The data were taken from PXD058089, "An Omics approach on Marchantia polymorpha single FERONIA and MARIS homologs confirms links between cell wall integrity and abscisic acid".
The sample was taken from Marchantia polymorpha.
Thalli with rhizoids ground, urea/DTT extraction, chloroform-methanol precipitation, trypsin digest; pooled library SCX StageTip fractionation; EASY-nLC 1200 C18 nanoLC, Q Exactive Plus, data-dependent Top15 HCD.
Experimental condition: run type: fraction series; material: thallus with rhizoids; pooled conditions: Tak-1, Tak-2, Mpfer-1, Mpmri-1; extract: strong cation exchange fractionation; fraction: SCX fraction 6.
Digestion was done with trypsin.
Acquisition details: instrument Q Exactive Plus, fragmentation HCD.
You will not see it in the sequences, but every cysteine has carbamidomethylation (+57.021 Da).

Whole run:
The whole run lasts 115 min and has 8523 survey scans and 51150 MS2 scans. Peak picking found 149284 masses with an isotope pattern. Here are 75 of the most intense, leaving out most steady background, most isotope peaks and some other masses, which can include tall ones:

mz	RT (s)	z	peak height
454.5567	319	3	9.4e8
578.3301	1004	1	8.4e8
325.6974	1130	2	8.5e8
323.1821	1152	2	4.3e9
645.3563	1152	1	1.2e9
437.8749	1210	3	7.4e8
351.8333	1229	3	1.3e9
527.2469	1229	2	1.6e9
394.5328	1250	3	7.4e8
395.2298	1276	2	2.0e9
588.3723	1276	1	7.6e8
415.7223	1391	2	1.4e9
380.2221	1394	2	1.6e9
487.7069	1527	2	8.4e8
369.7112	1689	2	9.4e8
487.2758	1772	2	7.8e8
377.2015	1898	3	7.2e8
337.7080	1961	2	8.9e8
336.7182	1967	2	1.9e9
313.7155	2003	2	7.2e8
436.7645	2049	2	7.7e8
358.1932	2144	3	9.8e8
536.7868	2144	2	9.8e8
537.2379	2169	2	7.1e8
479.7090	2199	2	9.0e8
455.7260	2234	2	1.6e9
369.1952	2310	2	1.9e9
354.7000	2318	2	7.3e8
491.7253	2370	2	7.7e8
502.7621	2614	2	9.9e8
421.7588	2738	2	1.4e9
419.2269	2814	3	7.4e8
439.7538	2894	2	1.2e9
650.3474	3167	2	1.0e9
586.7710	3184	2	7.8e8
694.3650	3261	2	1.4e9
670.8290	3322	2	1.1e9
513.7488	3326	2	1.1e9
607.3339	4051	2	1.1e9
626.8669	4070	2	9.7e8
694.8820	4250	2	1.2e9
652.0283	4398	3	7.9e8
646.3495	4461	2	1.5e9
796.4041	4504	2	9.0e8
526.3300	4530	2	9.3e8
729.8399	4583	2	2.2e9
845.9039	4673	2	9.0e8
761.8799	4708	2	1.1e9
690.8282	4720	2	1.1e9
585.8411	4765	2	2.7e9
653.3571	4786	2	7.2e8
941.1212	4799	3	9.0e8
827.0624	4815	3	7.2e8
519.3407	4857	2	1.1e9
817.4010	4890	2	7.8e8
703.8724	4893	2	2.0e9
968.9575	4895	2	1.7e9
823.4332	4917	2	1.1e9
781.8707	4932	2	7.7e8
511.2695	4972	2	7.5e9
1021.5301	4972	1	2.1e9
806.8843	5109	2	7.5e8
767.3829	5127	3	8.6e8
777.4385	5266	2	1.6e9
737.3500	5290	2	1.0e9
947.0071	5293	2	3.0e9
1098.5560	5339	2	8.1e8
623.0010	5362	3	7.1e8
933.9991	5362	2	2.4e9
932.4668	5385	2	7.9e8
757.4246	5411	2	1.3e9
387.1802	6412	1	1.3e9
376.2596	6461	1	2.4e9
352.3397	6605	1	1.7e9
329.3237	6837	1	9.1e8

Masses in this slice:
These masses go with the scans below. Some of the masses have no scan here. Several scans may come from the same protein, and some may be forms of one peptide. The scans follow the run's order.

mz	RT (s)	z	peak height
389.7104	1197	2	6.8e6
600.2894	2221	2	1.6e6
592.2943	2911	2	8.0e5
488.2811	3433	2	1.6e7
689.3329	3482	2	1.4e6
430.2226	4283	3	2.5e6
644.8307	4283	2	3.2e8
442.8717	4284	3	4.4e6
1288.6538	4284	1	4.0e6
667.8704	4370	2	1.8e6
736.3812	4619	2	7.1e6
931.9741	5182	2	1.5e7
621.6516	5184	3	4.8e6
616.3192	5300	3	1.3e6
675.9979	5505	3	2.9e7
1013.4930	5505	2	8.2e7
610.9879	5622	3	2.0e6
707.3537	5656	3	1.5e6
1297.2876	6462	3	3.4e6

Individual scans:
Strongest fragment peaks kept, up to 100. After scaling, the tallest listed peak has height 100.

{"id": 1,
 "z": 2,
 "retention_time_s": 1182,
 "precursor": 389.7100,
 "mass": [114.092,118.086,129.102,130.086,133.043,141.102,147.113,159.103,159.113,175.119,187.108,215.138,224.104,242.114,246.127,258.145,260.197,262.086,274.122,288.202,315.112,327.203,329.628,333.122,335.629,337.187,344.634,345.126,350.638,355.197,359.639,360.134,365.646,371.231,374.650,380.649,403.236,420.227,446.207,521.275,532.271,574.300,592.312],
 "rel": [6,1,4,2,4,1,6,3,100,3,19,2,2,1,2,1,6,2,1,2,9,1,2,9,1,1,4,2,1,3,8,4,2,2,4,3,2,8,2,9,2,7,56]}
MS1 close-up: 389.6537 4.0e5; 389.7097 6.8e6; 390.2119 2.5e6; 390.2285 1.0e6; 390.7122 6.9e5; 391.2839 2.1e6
Assignment: SVATCLK (secure)
Fragment matches: 129.102 is y1-H2O, 130.086 is y1-NH3, 133.043 is imm. C(cam), 147.113 is y1, 159.113 is a2, 187.108 is b2, 246.127 is internal-CL-CO, 258.145 is b3, 260.197 is y2, 262.086 is internal-TC, 274.122 is internal-CL, 315.112 is internal-ATC-H2O, 333.122 is internal-ATC, 337.187 is y6-H2O²⁺, 420.227 is y3, 446.207 is internal-ATCL, 521.275 is y4, 574.300 is y5-H2O, 592.312 is y5

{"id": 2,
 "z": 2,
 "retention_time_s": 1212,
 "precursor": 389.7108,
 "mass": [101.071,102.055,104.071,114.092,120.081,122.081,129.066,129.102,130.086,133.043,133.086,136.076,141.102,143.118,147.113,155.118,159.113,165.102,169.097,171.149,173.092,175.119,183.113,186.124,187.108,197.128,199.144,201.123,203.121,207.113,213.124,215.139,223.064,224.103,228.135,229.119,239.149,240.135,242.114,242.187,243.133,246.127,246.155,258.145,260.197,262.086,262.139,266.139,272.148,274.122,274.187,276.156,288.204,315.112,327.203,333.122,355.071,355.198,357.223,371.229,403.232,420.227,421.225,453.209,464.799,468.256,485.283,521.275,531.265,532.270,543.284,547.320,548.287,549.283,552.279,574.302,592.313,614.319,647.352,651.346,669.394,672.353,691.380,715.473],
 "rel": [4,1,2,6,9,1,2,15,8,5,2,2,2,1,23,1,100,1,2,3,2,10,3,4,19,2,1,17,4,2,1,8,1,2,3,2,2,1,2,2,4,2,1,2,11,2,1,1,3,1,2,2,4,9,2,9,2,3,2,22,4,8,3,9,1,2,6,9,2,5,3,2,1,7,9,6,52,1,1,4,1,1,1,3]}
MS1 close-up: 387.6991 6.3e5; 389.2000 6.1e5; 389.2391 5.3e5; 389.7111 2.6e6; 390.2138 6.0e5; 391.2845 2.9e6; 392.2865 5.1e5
The same precursor as scan 1. The peaks in common include that scan's b2, b3, y1, y2, y3, y4 and y5.
Assignment: SVATCLK (secure)
Fragment matches: 129.102 is y1-H2O, 130.086 is y1-NH3, 133.043 is imm. C(cam), 147.113 is y1, 159.113 is a2, 169.097 is b2-H2O, 173.092 is internal-AT, 187.108 is b2, 240.135 is b3-H2O, 242.187 is y2-H2O, 246.127 is internal-CL-CO, 258.145 is b3, 260.197 is y2, 262.086 is internal-TC, 274.122 is internal-CL, 315.112 is internal-ATC-H2O, 333.122 is internal-ATC, 420.227 is y3, 521.275 is y4, 574.302 is y5-H2O, 592.313 is y5, 691.380 is y6

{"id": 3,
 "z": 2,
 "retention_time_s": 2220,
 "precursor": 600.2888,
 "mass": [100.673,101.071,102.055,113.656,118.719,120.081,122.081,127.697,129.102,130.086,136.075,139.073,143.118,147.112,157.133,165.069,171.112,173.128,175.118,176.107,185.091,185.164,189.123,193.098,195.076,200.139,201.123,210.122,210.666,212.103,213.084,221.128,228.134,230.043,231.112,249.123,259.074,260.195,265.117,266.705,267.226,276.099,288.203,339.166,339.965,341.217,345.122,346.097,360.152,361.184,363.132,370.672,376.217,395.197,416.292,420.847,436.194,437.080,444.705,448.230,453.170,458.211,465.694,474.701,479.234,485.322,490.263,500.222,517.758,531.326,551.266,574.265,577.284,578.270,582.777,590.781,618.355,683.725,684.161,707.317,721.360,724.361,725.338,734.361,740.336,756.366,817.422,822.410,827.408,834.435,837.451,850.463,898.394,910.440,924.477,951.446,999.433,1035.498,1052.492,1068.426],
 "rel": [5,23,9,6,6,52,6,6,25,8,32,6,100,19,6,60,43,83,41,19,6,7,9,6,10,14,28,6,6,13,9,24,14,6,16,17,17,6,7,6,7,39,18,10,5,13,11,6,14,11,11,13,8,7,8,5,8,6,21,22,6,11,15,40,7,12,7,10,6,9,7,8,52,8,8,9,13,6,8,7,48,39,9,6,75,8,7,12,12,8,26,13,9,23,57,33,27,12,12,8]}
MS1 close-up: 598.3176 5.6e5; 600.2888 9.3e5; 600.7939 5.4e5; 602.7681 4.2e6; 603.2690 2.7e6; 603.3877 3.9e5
Assignment: M[Oxidation]QSLFSNQTK (secure)
Fragment matches: 101.071 is imm. Q, 120.081 is imm. F, 129.102 is y1-H2O, 130.086 is y1-NH3, 147.112 is y1, 212.103 is b2-CH4SO, 259.074 is b2-NH3, 276.099 is b2, 345.122 is b3-H2O, 363.132 is b3, 376.217 is y3, 490.263 is y4, 724.361 is y6, 837.451 is y7, 924.477 is y8, 1035.498 is y9-NH3

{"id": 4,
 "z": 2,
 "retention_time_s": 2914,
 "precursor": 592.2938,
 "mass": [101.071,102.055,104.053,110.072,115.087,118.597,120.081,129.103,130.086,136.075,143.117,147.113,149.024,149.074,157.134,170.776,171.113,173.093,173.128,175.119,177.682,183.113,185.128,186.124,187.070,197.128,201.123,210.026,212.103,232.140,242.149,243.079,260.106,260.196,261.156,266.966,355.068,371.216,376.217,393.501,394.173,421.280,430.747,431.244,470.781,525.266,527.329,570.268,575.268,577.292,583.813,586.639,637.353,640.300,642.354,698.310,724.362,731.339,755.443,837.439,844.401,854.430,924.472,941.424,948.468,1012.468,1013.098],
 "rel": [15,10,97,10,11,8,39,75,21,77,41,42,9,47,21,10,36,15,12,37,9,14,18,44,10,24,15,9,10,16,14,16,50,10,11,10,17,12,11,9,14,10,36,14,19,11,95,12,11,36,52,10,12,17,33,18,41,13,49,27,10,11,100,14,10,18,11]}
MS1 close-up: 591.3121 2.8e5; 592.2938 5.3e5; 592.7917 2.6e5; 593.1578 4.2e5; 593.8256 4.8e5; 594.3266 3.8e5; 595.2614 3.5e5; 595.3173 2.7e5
Against scan 3, this peptide measures about 15.99 Da lighter. The peaks in common include that scan's y1, y3, y6, y7 and y8. Shifted by that mass: that scan's b2 to 260.106.
Assignment: MQSLFSNQTK (secure)
Fragment matches: 101.071 is imm. Q, 104.053 is imm. M, 120.081 is imm. F, 129.103 is y1-H2O, 130.086 is y1-NH3, 147.113 is y1, 243.079 is b2-NH3, 260.106 is b2, 376.217 is y3, 577.292 is y5, 724.362 is y6, 837.439 is y7, 924.472 is y8

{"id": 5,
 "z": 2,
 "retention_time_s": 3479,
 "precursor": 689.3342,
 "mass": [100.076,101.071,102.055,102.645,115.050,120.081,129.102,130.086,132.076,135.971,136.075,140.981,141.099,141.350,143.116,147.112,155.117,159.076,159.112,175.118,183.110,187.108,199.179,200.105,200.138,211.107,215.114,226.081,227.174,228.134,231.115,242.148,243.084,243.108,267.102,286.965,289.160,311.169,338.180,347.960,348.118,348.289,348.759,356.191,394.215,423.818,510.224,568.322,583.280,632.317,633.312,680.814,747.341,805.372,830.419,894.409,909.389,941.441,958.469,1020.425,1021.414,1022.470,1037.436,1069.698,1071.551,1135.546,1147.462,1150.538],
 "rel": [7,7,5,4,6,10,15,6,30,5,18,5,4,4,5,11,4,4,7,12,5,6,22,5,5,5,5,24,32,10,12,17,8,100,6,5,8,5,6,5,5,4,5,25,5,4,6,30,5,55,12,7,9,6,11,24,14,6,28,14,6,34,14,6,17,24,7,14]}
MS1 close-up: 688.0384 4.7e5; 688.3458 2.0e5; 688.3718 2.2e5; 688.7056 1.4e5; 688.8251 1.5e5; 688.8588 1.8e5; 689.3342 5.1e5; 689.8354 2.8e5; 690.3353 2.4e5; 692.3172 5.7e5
Assignment: NQIQFDPM[Oxidation]VNR (secure)
Fragment matches: 101.071 is imm. Q, 120.081 is imm. F, 175.118 is y1, 215.114 is a2, 226.081 is b2-NH3, 242.148 is internal-QI, 243.108 is b2, 289.160 is y2, 338.180 is b3-H2O, 356.191 is b3, 632.317 is y5, 680.814 is prec-NH3²⁺, 747.341 is y6, 894.409 is y7, 958.469 is y8-CH4SO, 1022.470 is y8, 1071.551 is y9-CH4SO, 1135.546 is y9

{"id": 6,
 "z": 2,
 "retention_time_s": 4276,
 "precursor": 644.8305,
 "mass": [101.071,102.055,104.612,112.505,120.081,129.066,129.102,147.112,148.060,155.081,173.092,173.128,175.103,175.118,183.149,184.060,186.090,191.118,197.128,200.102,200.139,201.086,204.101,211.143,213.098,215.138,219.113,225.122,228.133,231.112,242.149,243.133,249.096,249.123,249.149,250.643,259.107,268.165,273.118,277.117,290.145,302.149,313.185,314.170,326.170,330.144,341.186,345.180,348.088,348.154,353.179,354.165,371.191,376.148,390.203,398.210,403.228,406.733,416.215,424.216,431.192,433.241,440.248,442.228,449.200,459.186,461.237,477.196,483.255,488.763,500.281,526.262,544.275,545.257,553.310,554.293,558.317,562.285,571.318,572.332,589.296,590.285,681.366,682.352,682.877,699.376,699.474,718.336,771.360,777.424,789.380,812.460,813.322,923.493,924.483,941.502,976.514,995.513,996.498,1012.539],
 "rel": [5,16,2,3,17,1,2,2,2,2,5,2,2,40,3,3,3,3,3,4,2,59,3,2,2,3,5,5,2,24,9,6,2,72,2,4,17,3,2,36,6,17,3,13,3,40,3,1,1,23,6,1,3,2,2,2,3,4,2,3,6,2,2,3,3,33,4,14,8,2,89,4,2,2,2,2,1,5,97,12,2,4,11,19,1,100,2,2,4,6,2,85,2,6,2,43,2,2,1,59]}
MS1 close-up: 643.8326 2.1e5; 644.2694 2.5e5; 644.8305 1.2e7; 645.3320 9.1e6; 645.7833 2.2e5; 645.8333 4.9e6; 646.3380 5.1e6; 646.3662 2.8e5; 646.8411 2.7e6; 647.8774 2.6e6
Assignment: EFAELQAPIDR (secure)
Fragment matches: 101.071 is imm. Q, 102.055 is a1, 120.081 is imm. F, 173.092 is internal-AE-CO, 175.118 is y1, 183.149 is internal-PI-CO, 191.118 is internal-FA-CO, 200.102 is internal-QA, 201.086 is internal-AE, 211.143 is internal-PI, 215.138 is internal-EL-CO, 219.113 is internal-FA, 225.122 is internal-EL-H2O, 242.149 is internal-LQ, 243.133 is internal-EL, 249.123 is a2, 259.107 is b2-H2O, 273.118 is y2-NH3, 277.117 is b2, 290.145 is y2, 313.185 is internal-LQA, 314.170 is internal-AEL, 326.170 is internal-PID, 330.144 is b3-H2O, 341.186 is y6-H2O²⁺, 348.154 is b3, 353.179 is internal-ELQ-H2O, 371.191 is internal-ELQ, 403.228 is y3, 406.733 is y7²⁺, 442.228 is internal-AELQ, 449.200 is a4, 459.186 is b4-H2O, 461.237 is internal-FAEL, 477.196 is b4, 483.255 is y4-NH3, 500.281 is y4, 553.310 is y5-H2O, 554.293 is y5-NH3, 562.285 is a5, 571.318 is y5, 590.285 is b5, 681.366 is y6-H2O, 682.352 is y6-NH3, 699.376 is y6, 718.336 is b6, 771.360 is b7-H2O, 789.380 is b7, 812.460 is y7, 923.493 is y8-H2O, 924.483 is y8-NH3, 941.502 is y8, 995.513 is y9-NH3, 1012.539 is y9

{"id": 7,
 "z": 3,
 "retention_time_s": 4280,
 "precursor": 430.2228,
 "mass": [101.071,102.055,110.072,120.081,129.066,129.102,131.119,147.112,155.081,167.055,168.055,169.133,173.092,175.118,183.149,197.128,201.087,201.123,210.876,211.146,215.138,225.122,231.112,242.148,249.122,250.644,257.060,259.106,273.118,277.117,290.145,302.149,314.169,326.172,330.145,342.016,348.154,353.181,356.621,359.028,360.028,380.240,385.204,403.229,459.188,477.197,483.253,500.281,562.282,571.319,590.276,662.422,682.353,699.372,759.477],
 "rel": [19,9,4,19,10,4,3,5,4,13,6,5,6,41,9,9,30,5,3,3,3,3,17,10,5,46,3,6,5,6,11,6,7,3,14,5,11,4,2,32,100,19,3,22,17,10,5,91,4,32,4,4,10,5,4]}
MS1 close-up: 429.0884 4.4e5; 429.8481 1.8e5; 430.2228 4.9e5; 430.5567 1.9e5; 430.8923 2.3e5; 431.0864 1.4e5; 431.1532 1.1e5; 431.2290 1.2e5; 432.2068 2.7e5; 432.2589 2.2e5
Same neutral mass as scan 6, at another charge and at about the same time. Recurring here: scan 6's b4, b5, y1, y2, y3, y4, y5 and y6.
Assignment: EFAELQAPIDR (secure)
Fragment matches: 101.071 is imm. Q, 102.055 is a1, 120.081 is imm. F, 173.092 is internal-AE-CO, 175.118 is y1, 201.087 is internal-AE, 242.148 is internal-LQ, 249.122 is a2, 250.644 is y4²⁺, 259.106 is b2-H2O, 273.118 is y2-NH3, 277.117 is b2, 290.145 is y2, 314.169 is internal-AEL, 326.172 is internal-PID, 330.145 is b3-H2O, 348.154 is b3, 403.229 is y3, 459.188 is b4-H2O, 477.197 is b4, 483.253 is y4-NH3, 500.281 is y4, 562.282 is a5, 571.319 is y5, 590.276 is b5, 682.353 is y6-NH3, 699.372 is y6

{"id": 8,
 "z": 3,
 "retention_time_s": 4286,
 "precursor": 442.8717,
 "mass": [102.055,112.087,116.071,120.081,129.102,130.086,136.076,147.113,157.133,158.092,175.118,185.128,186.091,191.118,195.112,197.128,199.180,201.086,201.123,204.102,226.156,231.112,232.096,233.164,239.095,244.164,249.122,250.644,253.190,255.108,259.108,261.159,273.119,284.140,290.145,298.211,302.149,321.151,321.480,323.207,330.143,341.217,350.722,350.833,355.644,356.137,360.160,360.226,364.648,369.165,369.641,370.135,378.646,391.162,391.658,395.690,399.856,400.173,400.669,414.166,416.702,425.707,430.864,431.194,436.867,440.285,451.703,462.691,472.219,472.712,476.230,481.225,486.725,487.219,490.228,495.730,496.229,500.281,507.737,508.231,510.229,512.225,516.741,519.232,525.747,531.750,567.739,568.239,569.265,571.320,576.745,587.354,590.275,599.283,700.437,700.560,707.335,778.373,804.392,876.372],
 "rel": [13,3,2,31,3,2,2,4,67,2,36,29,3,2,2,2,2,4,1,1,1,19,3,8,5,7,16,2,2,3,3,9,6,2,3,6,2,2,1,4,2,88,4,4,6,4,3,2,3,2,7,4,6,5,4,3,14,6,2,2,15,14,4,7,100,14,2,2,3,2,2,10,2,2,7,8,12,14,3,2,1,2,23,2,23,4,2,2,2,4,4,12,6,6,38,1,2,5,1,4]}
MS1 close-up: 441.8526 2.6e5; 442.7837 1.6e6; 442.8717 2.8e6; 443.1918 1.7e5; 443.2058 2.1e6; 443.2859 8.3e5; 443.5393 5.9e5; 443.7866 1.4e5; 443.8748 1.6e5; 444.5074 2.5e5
Assignment: no confident match

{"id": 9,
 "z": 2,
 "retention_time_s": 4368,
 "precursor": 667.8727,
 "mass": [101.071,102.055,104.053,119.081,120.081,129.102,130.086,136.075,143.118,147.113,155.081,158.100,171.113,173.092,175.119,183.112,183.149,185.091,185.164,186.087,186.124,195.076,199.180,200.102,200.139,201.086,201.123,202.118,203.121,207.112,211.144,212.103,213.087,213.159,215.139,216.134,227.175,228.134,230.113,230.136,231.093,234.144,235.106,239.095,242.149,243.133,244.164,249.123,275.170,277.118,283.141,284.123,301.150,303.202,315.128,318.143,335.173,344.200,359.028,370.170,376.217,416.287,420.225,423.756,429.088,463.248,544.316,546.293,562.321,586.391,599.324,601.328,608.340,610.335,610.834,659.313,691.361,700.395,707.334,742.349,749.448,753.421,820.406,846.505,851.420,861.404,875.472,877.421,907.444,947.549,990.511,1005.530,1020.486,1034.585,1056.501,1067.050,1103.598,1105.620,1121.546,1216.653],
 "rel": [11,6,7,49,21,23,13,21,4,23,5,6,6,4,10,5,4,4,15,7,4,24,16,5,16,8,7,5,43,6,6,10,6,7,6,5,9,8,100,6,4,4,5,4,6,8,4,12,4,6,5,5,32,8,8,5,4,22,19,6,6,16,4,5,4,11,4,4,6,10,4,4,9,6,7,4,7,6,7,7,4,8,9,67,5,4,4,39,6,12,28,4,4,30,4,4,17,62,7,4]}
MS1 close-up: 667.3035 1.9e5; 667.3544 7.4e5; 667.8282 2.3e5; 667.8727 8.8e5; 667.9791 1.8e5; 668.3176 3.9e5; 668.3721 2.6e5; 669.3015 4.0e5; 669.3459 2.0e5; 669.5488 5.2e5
Assignment: TQASTPYGILGVK (secure)
Fragment matches: 101.071 is imm. Q, 129.102 is y1-H2O, 130.086 is y1-NH3, 136.075 is imm. Y, 147.113 is y1, 202.118 is a2, 212.103 is b2-H2O, 213.087 is b2-NH3, 230.113 is b2, 283.141 is b3-H2O, 284.123 is b3-NH3, 301.150 is b3, 303.202 is y3, 318.143 is internal-PYG, 370.170 is b4-H2O, 416.287 is y4, 423.756 is y8²⁺, 586.391 is y6, 601.328 is internal-PYGILG, 608.340 is y12-H2O²⁺, 749.448 is y7, 846.505 is y8, 947.549 is y9, 1034.585 is y10, 1105.620 is y11, 1216.653 is y12-NH3

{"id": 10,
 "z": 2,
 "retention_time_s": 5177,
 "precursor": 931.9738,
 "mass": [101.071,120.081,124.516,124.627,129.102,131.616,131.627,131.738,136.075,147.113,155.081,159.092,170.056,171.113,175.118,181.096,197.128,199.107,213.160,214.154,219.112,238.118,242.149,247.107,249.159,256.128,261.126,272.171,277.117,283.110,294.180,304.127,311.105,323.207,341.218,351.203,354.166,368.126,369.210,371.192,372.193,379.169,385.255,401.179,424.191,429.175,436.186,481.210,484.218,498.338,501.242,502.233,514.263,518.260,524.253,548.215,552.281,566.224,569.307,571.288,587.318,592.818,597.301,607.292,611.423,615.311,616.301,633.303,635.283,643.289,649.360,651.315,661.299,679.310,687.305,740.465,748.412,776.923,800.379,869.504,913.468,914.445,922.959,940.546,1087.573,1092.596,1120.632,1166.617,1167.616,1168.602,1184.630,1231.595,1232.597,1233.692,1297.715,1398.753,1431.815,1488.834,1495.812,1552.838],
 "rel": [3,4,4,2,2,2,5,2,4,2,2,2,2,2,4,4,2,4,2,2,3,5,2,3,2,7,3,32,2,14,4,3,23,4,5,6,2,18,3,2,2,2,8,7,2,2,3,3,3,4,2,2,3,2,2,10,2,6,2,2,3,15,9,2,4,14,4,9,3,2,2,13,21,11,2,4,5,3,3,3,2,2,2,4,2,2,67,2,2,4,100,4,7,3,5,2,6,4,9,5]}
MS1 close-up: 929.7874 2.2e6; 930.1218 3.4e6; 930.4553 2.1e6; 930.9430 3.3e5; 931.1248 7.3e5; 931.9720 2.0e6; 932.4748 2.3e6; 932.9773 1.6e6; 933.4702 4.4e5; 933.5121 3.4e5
Assignment: M[Oxidation]YGPTIPM[Oxidation]AEEILIPR (secure)
Fragment matches: 136.075 is imm. Y, 155.081 is internal-GP, 171.113 is internal-PT-CO, 175.118 is y1, 181.096 is internal-PT-H2O, 199.107 is internal-PT, 238.118 is internal-GPT-H2O, 247.107 is b2-CH4SO, 256.128 is internal-GPT, 272.171 is y2, 283.110 is a2, 304.127 is b3-CH4SO, 311.105 is b2, 368.126 is b3, 369.210 is internal-GPTI, 385.255 is y3, 401.179 is b4-CH4SO, 498.338 is y4, 548.215 is b5-H2O, 566.224 is b5, 592.818 is y10²⁺, 611.423 is y5, 615.311 is b6-CH4SO, 649.360 is y11²⁺, 651.315 is a6, 661.299 is b6-H2O, 679.310 is b6, 740.465 is y6, 748.412 is y13²⁺, 776.923 is y14²⁺, 869.504 is y7, 922.959 is prec-H2O²⁺, 940.546 is y8, 1087.573 is y9, 1120.632 is y10-CH4SO, 1166.617 is y10-H2O, 1167.616 is y10-H2O 13C, 1184.630 is y10, 1297.715 is y11, 1398.753 is y12, 1431.815 is y13-CH4SO, 1488.834 is y14-CH4SO, 1495.812 is y13, 1552.838 is y14

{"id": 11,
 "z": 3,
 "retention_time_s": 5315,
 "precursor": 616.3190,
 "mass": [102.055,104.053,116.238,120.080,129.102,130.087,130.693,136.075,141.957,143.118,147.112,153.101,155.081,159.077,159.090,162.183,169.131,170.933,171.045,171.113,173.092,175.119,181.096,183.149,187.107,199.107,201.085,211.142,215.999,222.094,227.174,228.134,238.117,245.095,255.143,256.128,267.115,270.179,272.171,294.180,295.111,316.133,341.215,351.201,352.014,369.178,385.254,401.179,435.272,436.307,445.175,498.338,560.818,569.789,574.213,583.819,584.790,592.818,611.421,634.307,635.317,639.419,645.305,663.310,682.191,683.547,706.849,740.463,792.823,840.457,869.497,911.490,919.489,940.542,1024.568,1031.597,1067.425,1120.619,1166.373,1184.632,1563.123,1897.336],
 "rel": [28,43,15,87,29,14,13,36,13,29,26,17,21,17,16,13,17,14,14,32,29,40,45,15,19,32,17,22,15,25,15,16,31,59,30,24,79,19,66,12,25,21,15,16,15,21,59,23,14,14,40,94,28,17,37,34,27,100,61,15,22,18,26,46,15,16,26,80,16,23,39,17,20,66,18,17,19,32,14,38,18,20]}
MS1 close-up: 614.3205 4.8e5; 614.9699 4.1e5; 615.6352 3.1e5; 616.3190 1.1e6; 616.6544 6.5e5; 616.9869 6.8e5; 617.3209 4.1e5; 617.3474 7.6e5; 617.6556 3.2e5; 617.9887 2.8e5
Relative to scan 10, this peptide measures about 16.00 Da lighter. Shared peaks include that scan's y2, y3, y4, y5, y6, y8, y10 and y10²⁺. Shifted by that mass: that scan's b2 to 295.111, b6 to 663.310.
Assignment: MYGPTIPM[Oxidation]AEEILIPR (secure)
Fragment matches: 102.055 is imm. E, 104.053 is imm. M, 136.075 is imm. Y, 155.081 is internal-GP, 171.113 is internal-PT-CO, 173.092 is internal-AE-CO, 175.119 is y1, 181.096 is internal-PT-H2O, 183.149 is internal-IP-CO, 199.107 is internal-PT, 201.085 is internal-AE, 211.142 is internal-IP, 227.174 is internal-IL, 238.117 is internal-GPT-H2O, 245.095 is internal-PM[Oxidation], 255.143 is y2-NH3, 256.128 is internal-GPT, 267.115 is a2, 272.171 is y2, 295.111 is b2, 316.133 is internal-PM[Oxidation]A, 385.254 is y3, 445.175 is internal-PM[Oxidation]AE, 498.338 is y4, 560.818 is y10-CH4SO²⁺, 574.213 is internal-PM[Oxidation]AEE, 583.819 is y10-H2O²⁺, 592.818 is y10²⁺, 611.421 is y5, 635.317 is a6, 645.305 is b6-H2O, 663.310 is b6, 740.463 is y6, 940.542 is y8, 1184.632 is y10

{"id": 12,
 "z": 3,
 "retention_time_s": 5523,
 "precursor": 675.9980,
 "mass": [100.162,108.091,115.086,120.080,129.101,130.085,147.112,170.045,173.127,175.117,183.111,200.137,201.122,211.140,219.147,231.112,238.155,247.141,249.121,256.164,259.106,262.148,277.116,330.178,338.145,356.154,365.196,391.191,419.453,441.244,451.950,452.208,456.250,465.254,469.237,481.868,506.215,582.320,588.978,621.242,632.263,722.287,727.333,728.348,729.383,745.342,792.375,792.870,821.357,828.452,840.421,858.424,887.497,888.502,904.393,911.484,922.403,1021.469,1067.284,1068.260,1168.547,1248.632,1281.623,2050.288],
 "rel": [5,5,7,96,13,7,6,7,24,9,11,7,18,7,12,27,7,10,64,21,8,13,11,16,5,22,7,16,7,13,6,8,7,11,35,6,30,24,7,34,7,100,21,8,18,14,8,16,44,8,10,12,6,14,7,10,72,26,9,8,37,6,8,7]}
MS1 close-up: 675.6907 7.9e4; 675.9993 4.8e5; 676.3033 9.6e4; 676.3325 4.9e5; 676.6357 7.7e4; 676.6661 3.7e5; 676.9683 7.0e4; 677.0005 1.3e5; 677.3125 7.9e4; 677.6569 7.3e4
Assignment: EFPGSNIIFVTVTDDESR (secure)
Fragment matches: 120.080 is imm. F, 173.127 is internal-VT-CO, 175.117 is y1, 183.111 is internal-VT-H2O, 201.122 is internal-VT, 219.147 is internal-FV-CO, 247.141 is internal-FV, 249.121 is a2, 259.106 is b2-H2O, 262.148 is y2, 277.116 is b2, 356.154 is b3-H2O, 391.191 is y3, 469.237 is internal-PGSNI, 506.215 is y4, 582.320 is internal-PGSNII, 621.242 is y5, 632.263 is b6, 722.287 is y6, 727.333 is b7-H2O, 745.342 is b7, 821.357 is y7, 840.421 is b8-H2O, 858.424 is b8, 904.393 is y8-H2O, 922.403 is y8, 1021.469 is y9, 1168.547 is y10, 1281.623 is y11

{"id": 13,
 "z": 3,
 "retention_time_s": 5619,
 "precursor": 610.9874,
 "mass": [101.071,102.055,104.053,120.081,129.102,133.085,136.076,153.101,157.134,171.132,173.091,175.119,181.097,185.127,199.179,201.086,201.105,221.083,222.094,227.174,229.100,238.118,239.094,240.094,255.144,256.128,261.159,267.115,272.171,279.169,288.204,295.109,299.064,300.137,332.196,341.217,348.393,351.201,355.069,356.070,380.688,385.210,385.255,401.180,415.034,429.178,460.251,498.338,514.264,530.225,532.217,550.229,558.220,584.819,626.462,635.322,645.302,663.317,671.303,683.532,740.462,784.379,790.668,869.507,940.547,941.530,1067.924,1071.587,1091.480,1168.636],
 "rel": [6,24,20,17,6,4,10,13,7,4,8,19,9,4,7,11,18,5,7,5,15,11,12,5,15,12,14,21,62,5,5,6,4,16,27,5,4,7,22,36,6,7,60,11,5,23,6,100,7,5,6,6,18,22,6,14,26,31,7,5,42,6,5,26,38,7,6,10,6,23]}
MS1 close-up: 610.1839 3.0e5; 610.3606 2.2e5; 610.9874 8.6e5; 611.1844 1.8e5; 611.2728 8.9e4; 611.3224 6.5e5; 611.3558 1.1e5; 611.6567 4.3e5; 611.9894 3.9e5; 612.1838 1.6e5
Compared with scan 11, this peptide measures about 15.99 Da lighter. Shared peaks include scan 11's b2, b6, y1, y2, y3, y4, y6 and y8. Moved by the same mass, divided by the ion's charge: that scan's y10 to 1168.636, y10²⁺ to 584.819.
Assignment: MYGPTIPMAEEILIPR (secure)
Fragment matches: 102.055 is imm. E, 104.053 is imm. M, 136.076 is imm. Y, 173.091 is internal-AE-CO, 175.119 is y1, 199.179 is internal-IL-CO, 201.086 is internal-AE, 201.105 is internal-PM-CO, 227.174 is internal-IL, 229.100 is internal-PM, 238.118 is internal-GPT-H2O, 255.144 is y2-NH3, 256.128 is internal-GPT, 267.115 is a2, 272.171 is y2, 295.109 is b2, 300.137 is internal-PMA, 385.255 is y3, 429.178 is internal-PMAE, 498.338 is y4, 532.217 is b5-H2O, 550.229 is b5, 558.220 is internal-PMAEE, 584.819 is y10²⁺, 635.322 is a6, 645.302 is b6-H2O, 663.317 is b6, 671.303 is internal-PMAEEI, 740.462 is y6, 869.507 is y7, 940.547 is y8, 1071.587 is y9, 1091.480 is b10, 1168.636 is y10

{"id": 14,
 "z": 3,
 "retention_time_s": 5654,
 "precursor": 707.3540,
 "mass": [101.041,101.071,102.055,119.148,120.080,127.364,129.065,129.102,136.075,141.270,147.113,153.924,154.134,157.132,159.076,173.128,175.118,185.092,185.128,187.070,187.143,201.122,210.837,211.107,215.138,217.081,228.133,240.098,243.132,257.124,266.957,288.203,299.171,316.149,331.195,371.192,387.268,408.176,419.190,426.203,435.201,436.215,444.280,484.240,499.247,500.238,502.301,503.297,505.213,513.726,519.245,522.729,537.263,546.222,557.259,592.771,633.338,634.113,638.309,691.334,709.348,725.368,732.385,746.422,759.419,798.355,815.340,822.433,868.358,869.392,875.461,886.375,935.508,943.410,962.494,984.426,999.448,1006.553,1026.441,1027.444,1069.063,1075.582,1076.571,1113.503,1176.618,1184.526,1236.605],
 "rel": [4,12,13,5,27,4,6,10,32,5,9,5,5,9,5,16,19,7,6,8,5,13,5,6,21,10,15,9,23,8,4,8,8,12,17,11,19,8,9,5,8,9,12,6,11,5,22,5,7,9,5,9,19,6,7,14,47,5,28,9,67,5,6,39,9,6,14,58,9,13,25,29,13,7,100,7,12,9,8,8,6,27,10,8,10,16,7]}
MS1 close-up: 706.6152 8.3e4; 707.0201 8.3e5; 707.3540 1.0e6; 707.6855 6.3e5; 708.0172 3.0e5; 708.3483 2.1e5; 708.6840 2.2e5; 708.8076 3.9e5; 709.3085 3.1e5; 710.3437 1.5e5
Assignment: IEQQSDNQTLSEIMDVLR selected as M+1 (secure)
Fragment matches: 101.071 is imm. Q, 102.055 is imm. E, 175.118 is y1, 215.138 is a2, 243.132 is b2, 288.203 is y2, 371.192 is b3, 387.268 is y3, 499.247 is b4, 502.301 is y4, 633.338 is y5, 746.422 is y6, 815.340 is b7, 875.461 is y7, 943.410 is b8, 962.494 is y8, 1026.441 is b9-H2O, 1027.444 is b9-NH3, 1075.582 is y9, 1176.618 is y10

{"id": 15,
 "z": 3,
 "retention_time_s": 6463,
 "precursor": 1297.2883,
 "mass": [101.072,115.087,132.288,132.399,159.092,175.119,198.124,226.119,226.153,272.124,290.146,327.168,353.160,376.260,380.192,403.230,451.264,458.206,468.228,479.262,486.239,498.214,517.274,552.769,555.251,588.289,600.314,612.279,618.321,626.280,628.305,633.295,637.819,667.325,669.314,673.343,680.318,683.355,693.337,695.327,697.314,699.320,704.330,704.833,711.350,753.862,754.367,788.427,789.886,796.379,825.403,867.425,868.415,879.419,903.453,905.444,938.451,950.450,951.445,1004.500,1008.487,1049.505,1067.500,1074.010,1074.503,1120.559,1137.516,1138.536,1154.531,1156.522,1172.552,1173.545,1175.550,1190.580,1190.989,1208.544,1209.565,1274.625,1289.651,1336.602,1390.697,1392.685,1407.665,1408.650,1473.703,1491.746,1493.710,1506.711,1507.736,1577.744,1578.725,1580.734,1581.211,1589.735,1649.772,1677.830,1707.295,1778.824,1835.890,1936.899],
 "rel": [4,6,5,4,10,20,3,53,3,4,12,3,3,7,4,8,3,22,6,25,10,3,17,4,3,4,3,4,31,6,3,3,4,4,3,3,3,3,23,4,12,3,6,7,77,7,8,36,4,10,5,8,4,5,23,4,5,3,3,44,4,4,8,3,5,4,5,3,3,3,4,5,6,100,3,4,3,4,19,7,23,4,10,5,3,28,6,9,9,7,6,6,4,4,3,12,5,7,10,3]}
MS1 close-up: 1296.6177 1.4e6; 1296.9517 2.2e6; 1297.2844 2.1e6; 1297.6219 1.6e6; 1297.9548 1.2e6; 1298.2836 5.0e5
Assignment: none found
A peptide near this m/z would explain some peaks: MTPQPGVPAEEAGAAVAAESSTGTWTTVWTDGLTNLDR/3 at m/z 1296.62, with 175.119 is y1, 290.146 is y2, 403.230 is y3, 458.206 is b4, 517.274 is y4, 612.279 is b6, 618.321 is y5, 711.350 is b7, 788.427 is y7, 903.453 is y8, 1004.500 is y9, 1008.487 is b10, 1190.580 is y10, 1289.651 is y11, 1390.697 is y12, 1407.665 is b15, 1491.746 is y13, 1677.830 is y14, 1835.890 is y16

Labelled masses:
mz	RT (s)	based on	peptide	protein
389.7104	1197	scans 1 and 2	SVATCLK	Amine oxidase domain-containing protein (A0A176VX22)
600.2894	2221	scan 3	M[Oxidation]QSLFSNQTK	RPS3
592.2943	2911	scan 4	MQSLFSNQTK	RPS3
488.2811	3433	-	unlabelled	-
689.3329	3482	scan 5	NQIQFDPM[Oxidation]VNR	RPS3
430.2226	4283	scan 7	EFAELQAPIDR	Amine oxidase domain-containing protein (A0A176VX22)
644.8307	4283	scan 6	EFAELQAPIDR	Amine oxidase domain-containing protein (A0A176VX22)
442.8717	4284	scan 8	unlabelled	-
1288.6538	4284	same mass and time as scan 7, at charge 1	EFAELQAPIDR	Amine oxidase domain-containing protein (A0A176VX22)
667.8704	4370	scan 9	TQASTPYGILGVK	RPS3
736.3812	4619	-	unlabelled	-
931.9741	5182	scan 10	M[Oxidation]YGPTIPM[Oxidation]AEEILIPR	Amine oxidase domain-containing protein (A0A176VX22)
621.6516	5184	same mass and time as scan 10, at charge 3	M[Oxidation]YGPTIPM[Oxidation]AEEILIPR	Amine oxidase domain-containing protein (A0A176VX22)
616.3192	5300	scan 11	MYGPTIPM[Oxidation]AEEILIPR	Amine oxidase domain-containing protein (A0A176VX22)
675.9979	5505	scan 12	EFPGSNIIFVTVTDDESR	Amine oxidase domain-containing protein (A0A176VX22)
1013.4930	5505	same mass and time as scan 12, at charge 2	EFPGSNIIFVTVTDDESR	Amine oxidase domain-containing protein (A0A176VX22)
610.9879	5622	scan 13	MYGPTIPMAEEILIPR	Amine oxidase domain-containing protein (A0A176VX22)
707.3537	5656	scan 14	IEQQSDNQTLSEIMDVLR selected as M+1	Amine oxidase domain-containing protein (A0A176VX22)
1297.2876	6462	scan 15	unlabelled	-

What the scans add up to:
- Scans 1, 2, 6, 7, 10, 11, 12, 13 and 14: 5 peptides of Amine oxidase domain-containing protein (AXG93_1988s1270, A0A176VX22). These scans cover residues 349-366, 368-385, 387-402, 424-434 and 463-469 of its 526 residues.
- Scans 3, 4, 5 and 9: 3 peptides of Small ribosomal subunit protein uS3m (RPS3, P26865). These scans cover residues 216-226, 293-302 and 394-406 of its 430 residues.